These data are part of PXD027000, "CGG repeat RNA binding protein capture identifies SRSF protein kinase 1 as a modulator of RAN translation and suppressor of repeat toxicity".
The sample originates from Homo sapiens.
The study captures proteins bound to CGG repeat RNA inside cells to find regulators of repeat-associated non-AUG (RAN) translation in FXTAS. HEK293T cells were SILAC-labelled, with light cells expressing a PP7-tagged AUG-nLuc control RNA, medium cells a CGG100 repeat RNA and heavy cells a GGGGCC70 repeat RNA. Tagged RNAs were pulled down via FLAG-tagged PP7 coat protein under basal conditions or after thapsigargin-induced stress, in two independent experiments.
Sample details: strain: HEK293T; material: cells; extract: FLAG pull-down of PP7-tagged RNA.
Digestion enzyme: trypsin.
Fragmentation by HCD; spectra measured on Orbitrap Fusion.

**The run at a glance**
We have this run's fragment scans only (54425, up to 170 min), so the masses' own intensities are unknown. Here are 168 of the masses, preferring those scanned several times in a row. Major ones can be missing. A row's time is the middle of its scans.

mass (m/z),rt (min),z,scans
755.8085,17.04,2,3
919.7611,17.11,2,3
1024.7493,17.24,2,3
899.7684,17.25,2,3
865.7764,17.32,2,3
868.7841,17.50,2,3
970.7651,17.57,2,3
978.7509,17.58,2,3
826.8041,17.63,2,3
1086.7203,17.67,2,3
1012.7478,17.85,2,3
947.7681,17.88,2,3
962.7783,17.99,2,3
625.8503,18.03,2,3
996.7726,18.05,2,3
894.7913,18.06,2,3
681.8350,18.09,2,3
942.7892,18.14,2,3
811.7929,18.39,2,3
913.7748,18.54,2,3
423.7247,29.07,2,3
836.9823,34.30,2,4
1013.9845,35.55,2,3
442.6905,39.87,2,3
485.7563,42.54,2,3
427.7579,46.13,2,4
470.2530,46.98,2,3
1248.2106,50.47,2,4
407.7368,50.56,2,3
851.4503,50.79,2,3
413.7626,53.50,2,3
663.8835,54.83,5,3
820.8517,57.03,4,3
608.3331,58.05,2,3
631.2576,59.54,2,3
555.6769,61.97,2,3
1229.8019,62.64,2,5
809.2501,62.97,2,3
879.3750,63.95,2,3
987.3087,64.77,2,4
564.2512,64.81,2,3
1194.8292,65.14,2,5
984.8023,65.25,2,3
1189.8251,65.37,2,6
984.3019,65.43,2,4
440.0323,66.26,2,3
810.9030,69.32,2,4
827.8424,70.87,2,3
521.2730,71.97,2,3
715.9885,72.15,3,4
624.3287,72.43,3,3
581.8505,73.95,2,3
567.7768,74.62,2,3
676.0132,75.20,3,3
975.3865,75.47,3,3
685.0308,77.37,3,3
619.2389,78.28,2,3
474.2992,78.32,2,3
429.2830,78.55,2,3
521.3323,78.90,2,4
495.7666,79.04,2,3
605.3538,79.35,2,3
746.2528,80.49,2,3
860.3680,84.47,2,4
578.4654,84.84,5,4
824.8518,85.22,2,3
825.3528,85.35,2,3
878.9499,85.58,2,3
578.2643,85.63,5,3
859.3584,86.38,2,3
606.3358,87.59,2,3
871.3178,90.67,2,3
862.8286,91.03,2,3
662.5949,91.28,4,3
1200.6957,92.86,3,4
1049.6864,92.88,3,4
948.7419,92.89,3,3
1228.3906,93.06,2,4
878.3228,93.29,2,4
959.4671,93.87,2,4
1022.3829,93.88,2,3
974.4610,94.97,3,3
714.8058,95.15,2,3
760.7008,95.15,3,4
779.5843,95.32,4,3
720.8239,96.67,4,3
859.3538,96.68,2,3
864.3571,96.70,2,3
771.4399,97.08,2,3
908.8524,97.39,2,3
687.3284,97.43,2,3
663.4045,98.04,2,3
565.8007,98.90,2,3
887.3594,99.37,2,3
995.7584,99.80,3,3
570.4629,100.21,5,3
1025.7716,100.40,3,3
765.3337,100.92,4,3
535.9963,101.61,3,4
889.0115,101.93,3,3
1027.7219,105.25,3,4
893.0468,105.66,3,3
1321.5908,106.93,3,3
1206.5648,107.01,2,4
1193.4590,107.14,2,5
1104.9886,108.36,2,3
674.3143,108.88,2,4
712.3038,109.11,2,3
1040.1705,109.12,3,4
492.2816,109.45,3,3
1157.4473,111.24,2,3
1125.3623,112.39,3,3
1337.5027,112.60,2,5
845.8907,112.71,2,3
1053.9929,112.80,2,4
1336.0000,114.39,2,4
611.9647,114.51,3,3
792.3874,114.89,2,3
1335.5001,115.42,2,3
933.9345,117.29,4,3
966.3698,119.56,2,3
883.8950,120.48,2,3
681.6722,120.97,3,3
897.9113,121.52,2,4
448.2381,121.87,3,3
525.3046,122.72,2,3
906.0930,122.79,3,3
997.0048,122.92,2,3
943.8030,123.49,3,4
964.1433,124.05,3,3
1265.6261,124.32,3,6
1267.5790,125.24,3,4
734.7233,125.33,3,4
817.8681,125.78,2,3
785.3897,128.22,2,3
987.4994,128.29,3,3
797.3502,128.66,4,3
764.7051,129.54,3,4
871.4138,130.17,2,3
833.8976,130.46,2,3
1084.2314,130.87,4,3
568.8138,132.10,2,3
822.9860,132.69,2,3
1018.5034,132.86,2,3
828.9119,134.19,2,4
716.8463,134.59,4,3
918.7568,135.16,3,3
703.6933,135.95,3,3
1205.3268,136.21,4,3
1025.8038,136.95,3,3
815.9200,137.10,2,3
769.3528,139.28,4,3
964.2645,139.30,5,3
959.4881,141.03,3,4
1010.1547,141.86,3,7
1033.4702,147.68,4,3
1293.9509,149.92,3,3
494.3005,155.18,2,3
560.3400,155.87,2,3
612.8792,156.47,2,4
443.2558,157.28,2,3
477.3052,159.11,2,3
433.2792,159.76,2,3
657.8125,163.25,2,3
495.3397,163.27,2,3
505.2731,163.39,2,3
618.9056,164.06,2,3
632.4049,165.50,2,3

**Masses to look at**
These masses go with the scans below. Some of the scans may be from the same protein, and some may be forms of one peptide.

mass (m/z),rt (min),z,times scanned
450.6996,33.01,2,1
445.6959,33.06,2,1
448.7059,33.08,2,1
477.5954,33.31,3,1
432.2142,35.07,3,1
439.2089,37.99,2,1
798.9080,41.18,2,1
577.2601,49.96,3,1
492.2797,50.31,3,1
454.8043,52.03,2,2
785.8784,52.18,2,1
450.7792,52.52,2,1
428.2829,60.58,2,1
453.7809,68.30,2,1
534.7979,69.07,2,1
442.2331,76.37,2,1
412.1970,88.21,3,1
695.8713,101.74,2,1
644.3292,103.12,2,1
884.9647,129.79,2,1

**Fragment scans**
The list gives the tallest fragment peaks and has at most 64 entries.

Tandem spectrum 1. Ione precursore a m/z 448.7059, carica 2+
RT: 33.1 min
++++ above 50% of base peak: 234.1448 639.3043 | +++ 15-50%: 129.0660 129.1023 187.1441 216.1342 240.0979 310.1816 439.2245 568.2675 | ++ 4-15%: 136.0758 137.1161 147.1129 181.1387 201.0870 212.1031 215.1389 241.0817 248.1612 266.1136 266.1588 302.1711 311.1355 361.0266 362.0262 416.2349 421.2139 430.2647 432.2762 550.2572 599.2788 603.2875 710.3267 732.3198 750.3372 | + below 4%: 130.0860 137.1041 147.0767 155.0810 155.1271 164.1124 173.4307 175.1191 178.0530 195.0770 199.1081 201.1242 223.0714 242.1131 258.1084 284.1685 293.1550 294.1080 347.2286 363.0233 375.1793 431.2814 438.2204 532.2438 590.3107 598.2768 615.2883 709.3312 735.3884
Putative IDs:
#1 EQAEEER(+6) [99%]
Identified fragments: {"y1": 181.1387, "y2": 310.1816, "y3": 439.2245, "y4": 568.2675, "y5": 639.3043, "b2": 258.1084, "y1-NH3": 164.1124, "y2-NH3": 293.1550, "y3-H2O": 421.2139, "y4-H2O": 550.2572, "y6-NH3": 750.3372, "y6-H2O^2": 375.1793, "b2-H2O": 240.0979, "b2-NH3": 241.0817, "b3-H2O": 311.1355}

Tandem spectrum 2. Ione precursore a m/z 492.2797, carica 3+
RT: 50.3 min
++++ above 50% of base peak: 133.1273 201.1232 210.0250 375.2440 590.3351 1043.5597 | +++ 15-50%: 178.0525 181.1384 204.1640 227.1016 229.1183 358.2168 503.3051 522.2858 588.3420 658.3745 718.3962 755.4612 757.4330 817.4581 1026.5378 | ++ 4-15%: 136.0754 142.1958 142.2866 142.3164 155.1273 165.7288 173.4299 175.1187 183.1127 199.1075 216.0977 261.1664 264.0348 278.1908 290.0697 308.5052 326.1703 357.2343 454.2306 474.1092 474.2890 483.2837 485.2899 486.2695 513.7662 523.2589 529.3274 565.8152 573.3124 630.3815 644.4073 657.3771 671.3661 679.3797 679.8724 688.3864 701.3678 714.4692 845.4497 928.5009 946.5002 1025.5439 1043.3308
Putative IDs:
#1 VEAK(+4)PEVQSQPPR(+6) [99%]
Identified fragments: {"y1": 181.1384, "y2": 278.1908, "y3": 375.2440, "y4": 503.3051, "y5": 590.3351, "y6": 718.3962, "y7": 817.4581, "y8": 946.5002, "y9": 1043.5597, "y9^2": 522.2858, "y10^2": 588.3420, "y12^2": 688.3864, "b2": 229.1183, "b5": 529.3274, "b6": 658.3745, "b7": 757.4330, "y2-NH3": 261.1664, "y3-H2O": 357.2343, "y3-NH3": 358.2168, "y4-H2O": 485.2899, "y5-NH3": 573.3124, "y6-NH3": 701.3678, "y8-H2O": 928.5009, "y9-H2O": 1025.5439, "y9-NH3": 1026.5378, "y9-NH3^2": 513.7662, "y12-H2O^2": 679.3797, "y12-NH3^2": 679.8724, "a2": 201.1232, "p-H2O^3": 486.2695, "internal-PE-CO": 199.1075, "internal-AK(+4)": 204.1640, "internal-QS": 216.0977, "internal-PE": 227.1016, "internal-PEV": 326.1703, "internal-PEVQ": 454.2306}

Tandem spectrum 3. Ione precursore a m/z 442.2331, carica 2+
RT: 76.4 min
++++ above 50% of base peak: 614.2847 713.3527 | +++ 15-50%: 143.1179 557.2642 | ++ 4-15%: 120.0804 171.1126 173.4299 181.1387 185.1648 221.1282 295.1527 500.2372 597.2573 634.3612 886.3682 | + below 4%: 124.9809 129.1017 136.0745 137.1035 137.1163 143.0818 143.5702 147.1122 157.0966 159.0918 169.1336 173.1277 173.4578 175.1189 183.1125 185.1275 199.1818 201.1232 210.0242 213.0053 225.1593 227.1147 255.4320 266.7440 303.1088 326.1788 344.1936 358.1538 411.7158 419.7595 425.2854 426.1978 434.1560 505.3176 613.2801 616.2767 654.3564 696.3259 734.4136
Putative IDs:
#1 GIVGGGMMR(+6) [99%]
Identified fragments: {"y1": 181.1387, "y4": 500.2372, "y5": 557.2642, "y6": 614.2847, "y7": 713.3527, "b2": 171.1126, "y2-NH3": 295.1527, "y3-NH3": 426.1978, "y6-NH3": 597.2573, "y7-NH3": 696.3259, "a2": 143.1179, "internal-VG-CO": 129.1017, "internal-VG": 157.0966}

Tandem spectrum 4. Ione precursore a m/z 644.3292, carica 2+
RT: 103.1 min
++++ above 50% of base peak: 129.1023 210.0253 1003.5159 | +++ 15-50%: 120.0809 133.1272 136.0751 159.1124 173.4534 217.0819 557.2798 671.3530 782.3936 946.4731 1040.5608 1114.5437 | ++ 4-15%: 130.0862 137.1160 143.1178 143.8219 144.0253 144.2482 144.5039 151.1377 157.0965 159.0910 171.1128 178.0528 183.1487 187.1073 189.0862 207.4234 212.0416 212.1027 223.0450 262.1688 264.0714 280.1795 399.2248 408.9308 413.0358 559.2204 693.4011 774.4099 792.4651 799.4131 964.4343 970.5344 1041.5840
Putative IDs:
#1 GVQGFQDYIEK(+4) [99%]
Identified fragments: {"y1": 151.1377, "y2": 280.1795, "y5": 671.3530, "y6": 799.4131, "y7": 946.4731, "b2": 157.0965, "y1-H2O": 133.1272, "y2-H2O": 262.1688, "y9-NH3": 1114.5437, "y9-H2O^2": 557.2798, "a2": 129.1023, "imm. F": 120.0809, "imm. Y": 136.0751}

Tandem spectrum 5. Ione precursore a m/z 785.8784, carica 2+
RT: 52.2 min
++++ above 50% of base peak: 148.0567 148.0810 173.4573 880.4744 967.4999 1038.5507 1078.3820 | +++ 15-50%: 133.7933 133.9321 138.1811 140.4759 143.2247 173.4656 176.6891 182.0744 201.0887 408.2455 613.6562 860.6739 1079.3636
Putative IDs:
#1 AEGSSTASSGSQLAEGK(+4) [90%]
Identified fragments: {"y4": 408.2455, "y9": 880.4744, "y10": 967.4999, "y11": 1038.5507, "b2": 201.0887}

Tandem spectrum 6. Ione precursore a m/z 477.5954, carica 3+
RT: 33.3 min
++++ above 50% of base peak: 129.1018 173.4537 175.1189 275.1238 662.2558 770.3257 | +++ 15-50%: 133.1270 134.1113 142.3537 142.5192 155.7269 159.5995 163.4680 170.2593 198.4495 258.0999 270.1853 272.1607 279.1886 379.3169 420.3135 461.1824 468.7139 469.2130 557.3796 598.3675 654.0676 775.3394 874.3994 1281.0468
Putative IDs:
#1 HHEEEIVHHK(+4)K(+4) [99%]
Identified fragments: {"y3": 420.3135, "y4": 557.3796, "y4^2": 279.1886, "b2": 275.1238, "b5": 662.2558, "b6": 775.3394, "b7": 874.3994, "y1-H2O": 133.1270, "y1-NH3": 134.1113, "b4-H2O^2": 258.0999}

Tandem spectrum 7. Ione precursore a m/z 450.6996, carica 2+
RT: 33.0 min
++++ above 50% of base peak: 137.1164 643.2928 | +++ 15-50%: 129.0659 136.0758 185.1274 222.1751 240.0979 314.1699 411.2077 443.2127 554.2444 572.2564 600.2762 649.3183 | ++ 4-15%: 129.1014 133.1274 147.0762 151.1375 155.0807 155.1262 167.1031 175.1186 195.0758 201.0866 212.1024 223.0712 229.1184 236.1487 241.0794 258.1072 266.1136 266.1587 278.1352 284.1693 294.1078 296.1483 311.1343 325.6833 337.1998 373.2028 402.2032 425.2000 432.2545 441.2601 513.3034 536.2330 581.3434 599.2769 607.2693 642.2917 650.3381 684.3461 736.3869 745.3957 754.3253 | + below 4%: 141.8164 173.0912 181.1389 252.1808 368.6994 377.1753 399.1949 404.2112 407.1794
Against scan 1, the neutral mass is about 3.99 Da heavier. Shared peaks include scan 1's b2. Moved by the same mass: scan 1's y1 to 185.1274, y2 to 314.1699, y3 to 443.2127, y4 to 572.2564, y5 to 643.2928.
Putative IDs:
#1 EQAEEER(+10) [99%]
Identified fragments: {"y1": 185.1274, "y2": 314.1699, "y3": 443.2127, "y4": 572.2564, "y5": 643.2928, "b2": 258.1072, "y3-H2O": 425.2000, "y4-H2O": 554.2444, "y6-NH3": 754.3253, "y6-H2O^2": 377.1753, "b2-H2O": 240.0979, "b2-NH3": 241.0794, "b3-H2O": 311.1343}

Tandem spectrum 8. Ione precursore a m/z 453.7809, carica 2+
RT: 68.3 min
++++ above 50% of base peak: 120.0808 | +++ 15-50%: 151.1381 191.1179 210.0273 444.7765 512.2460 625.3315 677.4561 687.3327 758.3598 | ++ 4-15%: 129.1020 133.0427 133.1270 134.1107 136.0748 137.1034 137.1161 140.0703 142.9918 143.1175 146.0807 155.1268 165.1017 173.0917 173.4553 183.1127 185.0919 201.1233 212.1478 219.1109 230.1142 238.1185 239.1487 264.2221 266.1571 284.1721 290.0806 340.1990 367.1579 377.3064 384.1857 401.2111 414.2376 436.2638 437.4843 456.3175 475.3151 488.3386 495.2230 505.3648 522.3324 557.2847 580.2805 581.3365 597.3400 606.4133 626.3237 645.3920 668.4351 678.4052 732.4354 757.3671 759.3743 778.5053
Putative IDs:
#1 QTATQLLK(+4) [99%]
Identified fragments: {"y1": 151.1381, "y2": 264.2221, "y3": 377.3064, "y4": 505.3648, "y5": 606.4133, "y6": 677.4561, "y7": 778.5053, "b2": 230.1142, "y1-H2O": 133.1270, "y1-NH3": 134.1107, "y4-NH3": 488.3386, "b4-H2O": 384.1857, "b5-H2O": 512.2460, "b6-H2O": 625.3315, "p-H2O^2": 444.7765, "internal-ATQL": 414.2376}

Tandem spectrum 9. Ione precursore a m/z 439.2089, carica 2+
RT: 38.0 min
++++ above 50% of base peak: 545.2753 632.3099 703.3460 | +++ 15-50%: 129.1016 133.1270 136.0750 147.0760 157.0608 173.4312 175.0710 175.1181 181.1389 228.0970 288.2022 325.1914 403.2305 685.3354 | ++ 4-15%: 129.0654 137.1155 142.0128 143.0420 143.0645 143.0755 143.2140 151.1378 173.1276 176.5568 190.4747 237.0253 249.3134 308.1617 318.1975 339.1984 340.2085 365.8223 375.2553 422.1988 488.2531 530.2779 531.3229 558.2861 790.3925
Putative IDs:
#1 SSASGYGSR(+6) [99%]
Identified fragments: {"y1": 181.1389, "y3": 325.1914, "y4": 488.2531, "y5": 545.2753, "y6": 632.3099, "y7": 703.3460, "b2": 175.0710, "y3-NH3": 308.1617, "y7-H2O": 685.3354, "b2-H2O": 157.0608, "b3-H2O": 228.0970, "a2": 147.0760, "imm. Y": 136.0750}

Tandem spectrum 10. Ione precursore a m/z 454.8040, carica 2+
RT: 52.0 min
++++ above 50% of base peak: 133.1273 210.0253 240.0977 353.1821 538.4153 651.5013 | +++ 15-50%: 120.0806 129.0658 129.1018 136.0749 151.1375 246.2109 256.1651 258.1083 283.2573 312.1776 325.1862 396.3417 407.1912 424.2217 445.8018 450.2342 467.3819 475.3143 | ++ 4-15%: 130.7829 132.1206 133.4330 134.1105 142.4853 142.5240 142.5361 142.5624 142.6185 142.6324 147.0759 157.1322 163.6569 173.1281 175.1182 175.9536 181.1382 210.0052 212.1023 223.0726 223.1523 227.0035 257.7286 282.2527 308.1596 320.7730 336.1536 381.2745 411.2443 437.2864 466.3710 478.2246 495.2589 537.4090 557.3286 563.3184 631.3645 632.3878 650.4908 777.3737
Putative IDs:
#1 EQLAALK(+4)K(+4) [99%]
Identified fragments: {"y1": 151.1375, "y2": 283.2573, "y3": 396.3417, "y4": 467.3819, "y5": 538.4153, "y6": 651.5013, "b2": 258.1083, "y1-H2O": 133.1273, "y1-NH3": 134.1105, "b2-H2O": 240.0977, "b3-H2O": 353.1821, "b4-H2O": 424.2217, "b5-H2O": 495.2589, "p-H2O^2": 445.8018, "internal-LK(+4)": 246.2109, "internal-LAA": 256.1651}

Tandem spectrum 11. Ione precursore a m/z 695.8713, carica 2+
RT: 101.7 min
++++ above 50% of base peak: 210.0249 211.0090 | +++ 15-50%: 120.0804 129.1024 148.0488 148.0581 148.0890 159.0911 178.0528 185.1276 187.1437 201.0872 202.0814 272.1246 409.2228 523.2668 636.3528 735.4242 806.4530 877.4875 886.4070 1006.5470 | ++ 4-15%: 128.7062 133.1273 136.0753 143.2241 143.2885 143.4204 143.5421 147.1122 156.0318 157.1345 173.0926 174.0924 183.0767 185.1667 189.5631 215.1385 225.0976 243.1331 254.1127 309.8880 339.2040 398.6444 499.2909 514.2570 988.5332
Putative IDs:
#1 EAALEAAVLNK(+4)EE [99%]
Identified fragments: {"y1": 148.0581, "y3": 409.2228, "y4": 523.2668, "y5": 636.3528, "y6": 735.4242, "y7": 806.4530, "y8": 877.4875, "y9": 1006.5470, "b2": 201.0872, "b3": 272.1246, "b5": 514.2570, "y9-H2O": 988.5332, "b2-H2O": 183.0767, "b3-H2O": 254.1127, "a2": 173.0926}

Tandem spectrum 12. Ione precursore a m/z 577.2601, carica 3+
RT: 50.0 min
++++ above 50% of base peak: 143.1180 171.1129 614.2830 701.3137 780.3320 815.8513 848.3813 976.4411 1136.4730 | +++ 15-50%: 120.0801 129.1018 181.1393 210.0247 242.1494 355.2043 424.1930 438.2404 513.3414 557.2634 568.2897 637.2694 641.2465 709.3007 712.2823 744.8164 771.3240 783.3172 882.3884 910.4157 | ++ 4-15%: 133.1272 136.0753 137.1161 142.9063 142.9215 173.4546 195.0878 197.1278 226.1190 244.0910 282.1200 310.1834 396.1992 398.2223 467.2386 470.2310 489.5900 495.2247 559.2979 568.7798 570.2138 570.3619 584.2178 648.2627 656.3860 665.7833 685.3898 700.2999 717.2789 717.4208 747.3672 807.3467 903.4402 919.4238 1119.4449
Putative IDs:
#1 VAAASGHC(cam)GAFSGSDSSR(+6) [99%]
Identified fragments: {"y1": 181.1393, "y3": 355.2043, "y4": 470.2310, "y5": 557.2634, "y6": 614.2830, "y7": 701.3137, "y8": 848.3813, "y9": 919.4238, "y10": 976.4411, "y11": 1136.4730, "y12^2": 637.2694, "y13^2": 665.7833, "y14^2": 709.3007, "y15^2": 744.8164, "y16^2": 780.3320, "y17^2": 815.8513, "b2": 171.1129, "b3": 242.1494, "b10": 882.3884, "y11-NH3": 1119.4449, "y14-H2O^2": 700.2999, "y16-H2O^2": 771.3240, "y17-NH3^2": 807.3467, "a2": 143.1180, "internal-GH": 195.0878, "internal-SGH": 282.1200, "imm. F": 120.0801}

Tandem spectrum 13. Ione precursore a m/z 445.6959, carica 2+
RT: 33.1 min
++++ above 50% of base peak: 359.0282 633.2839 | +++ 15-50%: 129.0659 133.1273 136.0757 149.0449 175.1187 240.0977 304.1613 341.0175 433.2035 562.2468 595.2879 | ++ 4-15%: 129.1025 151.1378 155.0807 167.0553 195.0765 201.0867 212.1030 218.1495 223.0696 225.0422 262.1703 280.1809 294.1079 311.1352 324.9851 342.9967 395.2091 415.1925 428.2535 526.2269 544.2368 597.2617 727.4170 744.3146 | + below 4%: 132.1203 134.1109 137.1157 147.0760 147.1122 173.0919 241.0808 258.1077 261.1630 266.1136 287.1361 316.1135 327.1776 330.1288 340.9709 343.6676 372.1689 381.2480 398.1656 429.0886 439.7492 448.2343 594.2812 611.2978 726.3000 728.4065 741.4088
Compared with scan 1, this peptide measures about 6.02 Da lighter. Recurring here: that scan's b2. Shifted by that mass: scan 1's y1 to 175.1187, y2 to 304.1613, y3 to 433.2035, y4 to 562.2468, y5 to 633.2839.
Putative IDs:
#1 EQAEEER [98%]
Identified fragments: {"y1": 175.1187, "y2": 304.1613, "y3": 433.2035, "y4": 562.2468, "y5": 633.2839, "b2": 258.1077, "y2-NH3": 287.1361, "y3-H2O": 415.1925, "y4-H2O": 544.2368, "y6-NH3": 744.3146, "y6-H2O^2": 372.1689, "b2-H2O": 240.0977, "b2-NH3": 241.0808, "b3-H2O": 311.1352, "internal-AEE": 330.1288}

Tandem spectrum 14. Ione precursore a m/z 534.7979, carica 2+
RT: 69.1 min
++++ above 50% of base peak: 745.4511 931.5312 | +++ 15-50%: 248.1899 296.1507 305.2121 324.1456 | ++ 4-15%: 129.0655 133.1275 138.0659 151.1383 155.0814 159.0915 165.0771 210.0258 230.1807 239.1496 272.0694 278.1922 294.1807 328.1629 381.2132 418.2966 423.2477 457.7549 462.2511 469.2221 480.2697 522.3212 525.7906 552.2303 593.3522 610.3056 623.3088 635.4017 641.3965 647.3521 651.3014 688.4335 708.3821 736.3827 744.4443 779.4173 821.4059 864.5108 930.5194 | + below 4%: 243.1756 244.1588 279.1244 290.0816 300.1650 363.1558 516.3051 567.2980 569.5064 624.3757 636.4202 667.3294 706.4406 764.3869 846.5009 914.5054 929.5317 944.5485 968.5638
Putative IDs:
#1 HWGGNVLGPK(+4) [99%]
Identified fragments: {"y1": 151.1383, "y2": 248.1899, "y3": 305.2121, "y4": 418.2966, "y7": 688.4335, "y8": 745.4511, "y9": 931.5312, "b2": 324.1456, "b5": 552.2303, "b6": 651.3014, "b7": 764.3869, "b8": 821.4059, "y1-H2O": 133.1275, "y2-H2O": 230.1807, "y9-NH3": 914.5054, "y9-NH3^2": 457.7549, "b3-H2O": 363.1558, "a2": 296.1507, "a6": 623.3088, "p-H2O^2": 525.7906, "internal-GP": 155.0814, "internal-GGNV": 328.1629, "imm. W": 159.0915}

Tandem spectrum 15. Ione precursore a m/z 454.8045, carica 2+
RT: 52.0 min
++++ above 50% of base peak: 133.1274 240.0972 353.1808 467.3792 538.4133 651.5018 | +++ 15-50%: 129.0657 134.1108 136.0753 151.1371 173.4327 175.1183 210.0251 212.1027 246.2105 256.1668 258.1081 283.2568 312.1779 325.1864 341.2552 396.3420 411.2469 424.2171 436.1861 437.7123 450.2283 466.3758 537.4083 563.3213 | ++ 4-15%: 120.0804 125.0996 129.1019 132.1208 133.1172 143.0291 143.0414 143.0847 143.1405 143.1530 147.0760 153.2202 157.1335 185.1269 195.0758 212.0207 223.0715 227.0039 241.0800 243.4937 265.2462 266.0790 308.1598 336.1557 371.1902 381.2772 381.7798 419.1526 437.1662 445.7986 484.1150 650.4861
Same precursor as scan 10 and at about the same time. Shared peaks include scan 10's b2, y1, y2, y3, y4, y5 and y6.
Putative IDs:
#1 EQLAALK(+4)K(+4) [99%]
Identified fragments: {"y1": 151.1371, "y2": 283.2568, "y3": 396.3420, "y4": 467.3792, "y5": 538.4133, "y6": 651.5018, "b2": 258.1081, "b3": 371.1902, "y1-H2O": 133.1274, "y1-NH3": 134.1108, "y2-H2O": 265.2462, "b2-H2O": 240.0972, "b2-NH3": 241.0800, "b3-H2O": 353.1808, "b4-H2O": 424.2171, "p-H2O^2": 445.7986, "internal-LA-CO": 157.1335, "internal-LA": 185.1269, "internal-LK(+4)": 246.2105, "internal-LAA": 256.1668}

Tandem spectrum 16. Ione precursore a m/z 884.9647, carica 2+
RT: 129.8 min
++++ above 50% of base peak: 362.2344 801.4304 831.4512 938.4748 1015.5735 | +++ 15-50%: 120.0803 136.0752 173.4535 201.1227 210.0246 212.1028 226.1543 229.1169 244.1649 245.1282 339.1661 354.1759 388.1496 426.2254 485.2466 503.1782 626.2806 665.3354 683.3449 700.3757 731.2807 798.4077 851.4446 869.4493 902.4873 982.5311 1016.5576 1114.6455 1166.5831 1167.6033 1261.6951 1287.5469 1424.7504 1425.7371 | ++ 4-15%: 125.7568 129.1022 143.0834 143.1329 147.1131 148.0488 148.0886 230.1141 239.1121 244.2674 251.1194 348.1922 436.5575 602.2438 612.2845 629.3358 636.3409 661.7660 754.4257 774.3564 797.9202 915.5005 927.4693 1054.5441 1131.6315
Putative IDs:
#1 FMQTFVLAPEGSVPNK(+4) [85%]
Identified fragments: {"y3": 362.2344, "y8": 831.4512, "y9": 902.4873, "y10": 1015.5735, "y11": 1114.6455, "y12": 1261.6951, "b8": 938.4748, "a2": 251.1194, "internal-TFV": 348.1922, "imm. F": 120.0803}

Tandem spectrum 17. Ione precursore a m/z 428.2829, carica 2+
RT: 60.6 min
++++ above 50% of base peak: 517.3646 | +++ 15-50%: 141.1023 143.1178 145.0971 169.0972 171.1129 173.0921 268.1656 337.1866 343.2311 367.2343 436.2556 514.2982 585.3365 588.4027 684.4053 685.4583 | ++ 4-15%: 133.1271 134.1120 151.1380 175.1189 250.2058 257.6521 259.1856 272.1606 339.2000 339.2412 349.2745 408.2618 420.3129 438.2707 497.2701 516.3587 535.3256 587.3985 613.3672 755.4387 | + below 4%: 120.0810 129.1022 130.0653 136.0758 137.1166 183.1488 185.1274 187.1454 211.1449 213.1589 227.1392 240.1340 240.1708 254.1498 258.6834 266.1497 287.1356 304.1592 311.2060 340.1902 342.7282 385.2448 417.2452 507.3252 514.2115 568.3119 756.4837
Putative IDs:
#1 VAPAPAVVK(+4) [99%]
Identified fragments: {"y1": 151.1380, "y2": 250.2058, "y3": 349.2745, "y4": 420.3129, "y5": 517.3646, "y5^2": 259.1856, "y6": 588.4027, "y7": 685.4583, "y7^2": 343.2311, "b2": 171.1129, "b3": 268.1656, "b4": 339.2000, "b5": 436.2556, "y1-H2O": 133.1271, "y1-NH3": 134.1120, "a2": 143.1178, "a3": 240.1708, "a4": 311.2060, "a5": 408.2618, "internal-AP-CO": 141.1023, "internal-AP": 169.0972, "internal-APA": 240.1340, "internal-PAP": 266.1497, "internal-APAP": 337.1866, "internal-PAVV": 367.2343, "internal-PAPAVV": 535.3256}

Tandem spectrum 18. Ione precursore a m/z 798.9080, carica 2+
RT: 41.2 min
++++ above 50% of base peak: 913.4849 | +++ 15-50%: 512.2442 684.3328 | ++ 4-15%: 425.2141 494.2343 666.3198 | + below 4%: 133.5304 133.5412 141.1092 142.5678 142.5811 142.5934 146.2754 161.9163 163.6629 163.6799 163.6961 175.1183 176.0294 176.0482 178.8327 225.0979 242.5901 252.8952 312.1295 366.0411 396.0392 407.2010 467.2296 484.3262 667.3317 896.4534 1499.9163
Putative IDs: no peptide assigned

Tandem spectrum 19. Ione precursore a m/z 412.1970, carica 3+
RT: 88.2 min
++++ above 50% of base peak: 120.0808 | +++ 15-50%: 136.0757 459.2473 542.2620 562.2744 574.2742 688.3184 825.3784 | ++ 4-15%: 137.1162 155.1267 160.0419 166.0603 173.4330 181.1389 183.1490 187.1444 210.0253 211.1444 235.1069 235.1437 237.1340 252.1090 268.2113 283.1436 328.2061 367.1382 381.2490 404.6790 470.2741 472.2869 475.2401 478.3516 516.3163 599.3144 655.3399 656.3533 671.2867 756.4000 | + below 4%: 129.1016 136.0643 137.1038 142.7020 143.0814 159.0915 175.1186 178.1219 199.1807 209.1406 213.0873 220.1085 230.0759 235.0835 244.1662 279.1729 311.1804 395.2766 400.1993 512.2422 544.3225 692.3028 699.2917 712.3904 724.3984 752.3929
Putative IDs:
#1 FYVHNDMFR(+6) [99%]
Identified fragments: {"y1": 181.1389, "y2": 328.2061, "y3": 459.2473, "y4": 574.2742, "y5": 688.3184, "y6": 825.3784, "y2-NH3": 311.1804, "y5-NH3": 671.2867, "y6-NH3^2": 404.6790, "a2": 283.1436, "internal-VH-CO": 209.1406, "internal-ND": 230.0759, "internal-VH": 237.1340, "internal-HN": 252.1090, "internal-HND": 367.1382, "internal-YVH": 400.1993, "imm. F": 120.0808, "imm. Y": 136.0757}

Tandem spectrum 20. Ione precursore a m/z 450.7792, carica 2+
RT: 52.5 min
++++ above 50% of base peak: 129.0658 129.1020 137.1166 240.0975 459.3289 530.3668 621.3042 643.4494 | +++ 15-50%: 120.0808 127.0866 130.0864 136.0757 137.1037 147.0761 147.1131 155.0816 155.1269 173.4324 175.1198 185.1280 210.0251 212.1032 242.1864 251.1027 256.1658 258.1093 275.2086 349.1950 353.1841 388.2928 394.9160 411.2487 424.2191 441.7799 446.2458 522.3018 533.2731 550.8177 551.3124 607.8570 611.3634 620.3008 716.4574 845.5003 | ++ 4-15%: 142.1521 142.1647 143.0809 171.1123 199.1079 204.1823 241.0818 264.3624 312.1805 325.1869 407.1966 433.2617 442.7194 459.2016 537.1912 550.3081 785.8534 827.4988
Relative to scan 10, this peptide measures about 8.05 Da lighter. Recurring here: that scan's b2. Moved by the same mass: scan 10's y2 to 275.2086, y3 to 388.2928, y4 to 459.3289, y5 to 530.3668, y6 to 643.4494.
Putative IDs:
#1 EQLAALKK [99%]
Identified fragments: {"y1": 147.1131, "y2": 275.2086, "y3": 388.2928, "y4": 459.3289, "y5": 530.3668, "y6": 643.4494, "b2": 258.1093, "y1-H2O": 129.1020, "y1-NH3": 130.0864, "b2-H2O": 240.0975, "b2-NH3": 241.0818, "b3-H2O": 353.1841, "b4-H2O": 424.2191, "internal-LAA": 256.1658}

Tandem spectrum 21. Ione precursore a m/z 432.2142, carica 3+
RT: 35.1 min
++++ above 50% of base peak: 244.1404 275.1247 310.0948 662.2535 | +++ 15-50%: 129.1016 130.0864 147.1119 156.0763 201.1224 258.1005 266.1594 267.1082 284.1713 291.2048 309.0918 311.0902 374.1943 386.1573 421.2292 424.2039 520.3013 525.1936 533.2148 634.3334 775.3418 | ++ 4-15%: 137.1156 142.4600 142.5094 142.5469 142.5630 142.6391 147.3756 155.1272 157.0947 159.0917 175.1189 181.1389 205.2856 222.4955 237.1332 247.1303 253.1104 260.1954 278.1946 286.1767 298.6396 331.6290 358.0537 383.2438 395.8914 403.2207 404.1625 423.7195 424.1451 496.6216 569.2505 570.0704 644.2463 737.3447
Relative to scan 6, this peptide measures about 136.14 Da lighter. Recurring here: that scan's b2, b5 and b6. Moved by the same mass: that scan's y3 to 284.1713 (y2 here), y4 to 421.2292 (y3 here).
Putative IDs:
#1 HHEEEIVHHK [99%]
Identified fragments: {"y1": 147.1119, "y2": 284.1713, "y3": 421.2292, "y4": 520.3013, "b2": 275.1247, "b3": 404.1625, "b4": 533.2148, "b4^2": 267.1082, "b5": 662.2535, "b5^2": 331.6290, "b6": 775.3418, "y1-H2O": 129.1016, "y1-NH3": 130.0864, "y2-H2O": 266.1594, "y3-H2O": 403.2207, "b3-H2O": 386.1573, "b4-H2O^2": 258.1005, "b5-H2O": 644.2463, "a2": 247.1303, "internal-VH": 237.1332, "internal-VHH": 374.1943, "internal-HEEE": 525.1936}

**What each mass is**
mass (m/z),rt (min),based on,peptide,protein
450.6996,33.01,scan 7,EQAEEER(+10),ATP5IF1
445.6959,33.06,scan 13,EQAEEER,ATP5IF1
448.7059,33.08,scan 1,EQAEEER(+6),ATP5IF1
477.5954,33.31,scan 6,HHEEEIVHHK(+4)K(+4),ATP5IF1
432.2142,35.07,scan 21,HHEEEIVHHK,ATP5IF1
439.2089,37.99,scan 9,SSASGYGSR(+6),SLTM
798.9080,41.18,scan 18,unknown,-
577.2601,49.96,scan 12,VAAASGHC(cam)GAFSGSDSSR(+6),FAM120A
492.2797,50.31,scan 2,VEAK(+4)PEVQSQPPR(+6),G3BP2
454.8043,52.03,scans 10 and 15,EQLAALK(+4)K(+4),ATP5IF1
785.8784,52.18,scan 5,AEGSSTASSGSQLAEGK(+4),FAM120A
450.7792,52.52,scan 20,EQLAALKK,ATP5IF1
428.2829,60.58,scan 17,VAPAPAVVK(+4),RPL7A
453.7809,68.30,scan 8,QTATQLLK(+4),RPL7A
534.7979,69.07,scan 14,HWGGNVLGPK(+4),RPL7A
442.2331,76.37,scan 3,GIVGGGMMR(+6),G3BP2
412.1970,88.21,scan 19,FYVHNDMFR(+6),G3BP2
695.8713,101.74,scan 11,EAALEAAVLNK(+4)EE,FAM120A
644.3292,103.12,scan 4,GVQGFQDYIEK(+4),FAM120A
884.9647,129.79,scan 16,FMQTFVLAPEGSVPNK(+4),G3BP2

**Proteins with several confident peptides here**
- Scans 1, 6, 7, 10, 13, 15, 20 and 21: 4 peptides of ATPase inhibitor, mitochondrial (ATP5IF1, Q9UII2). These scans cover residues 51-57 and 65-83 of its 106 residues.
- Scans 2, 3, 16 and 19: 4 peptides of Ras GTPase-activating protein-binding protein 2 (G3BP2, Q9UN86). These scans cover residues 108-132, 278-290 and 439-447 of its 482 residues.
- Scans 4, 5, 11 and 12: 4 peptides of Constitutive coactivator of PPAR-gamma-like protein 1 (FAM120A, Q9NZB2). These scans cover residues 2-12, 503-519, 912-929 and 1106-1118 of its 1118 residues.
- Scans 8, 14 and 17: 3 peptides of Large ribosomal subunit protein eL8 (RPL7A, P62424). These scans cover residues 12-20, 90-97 and 236-245 of its 266 residues.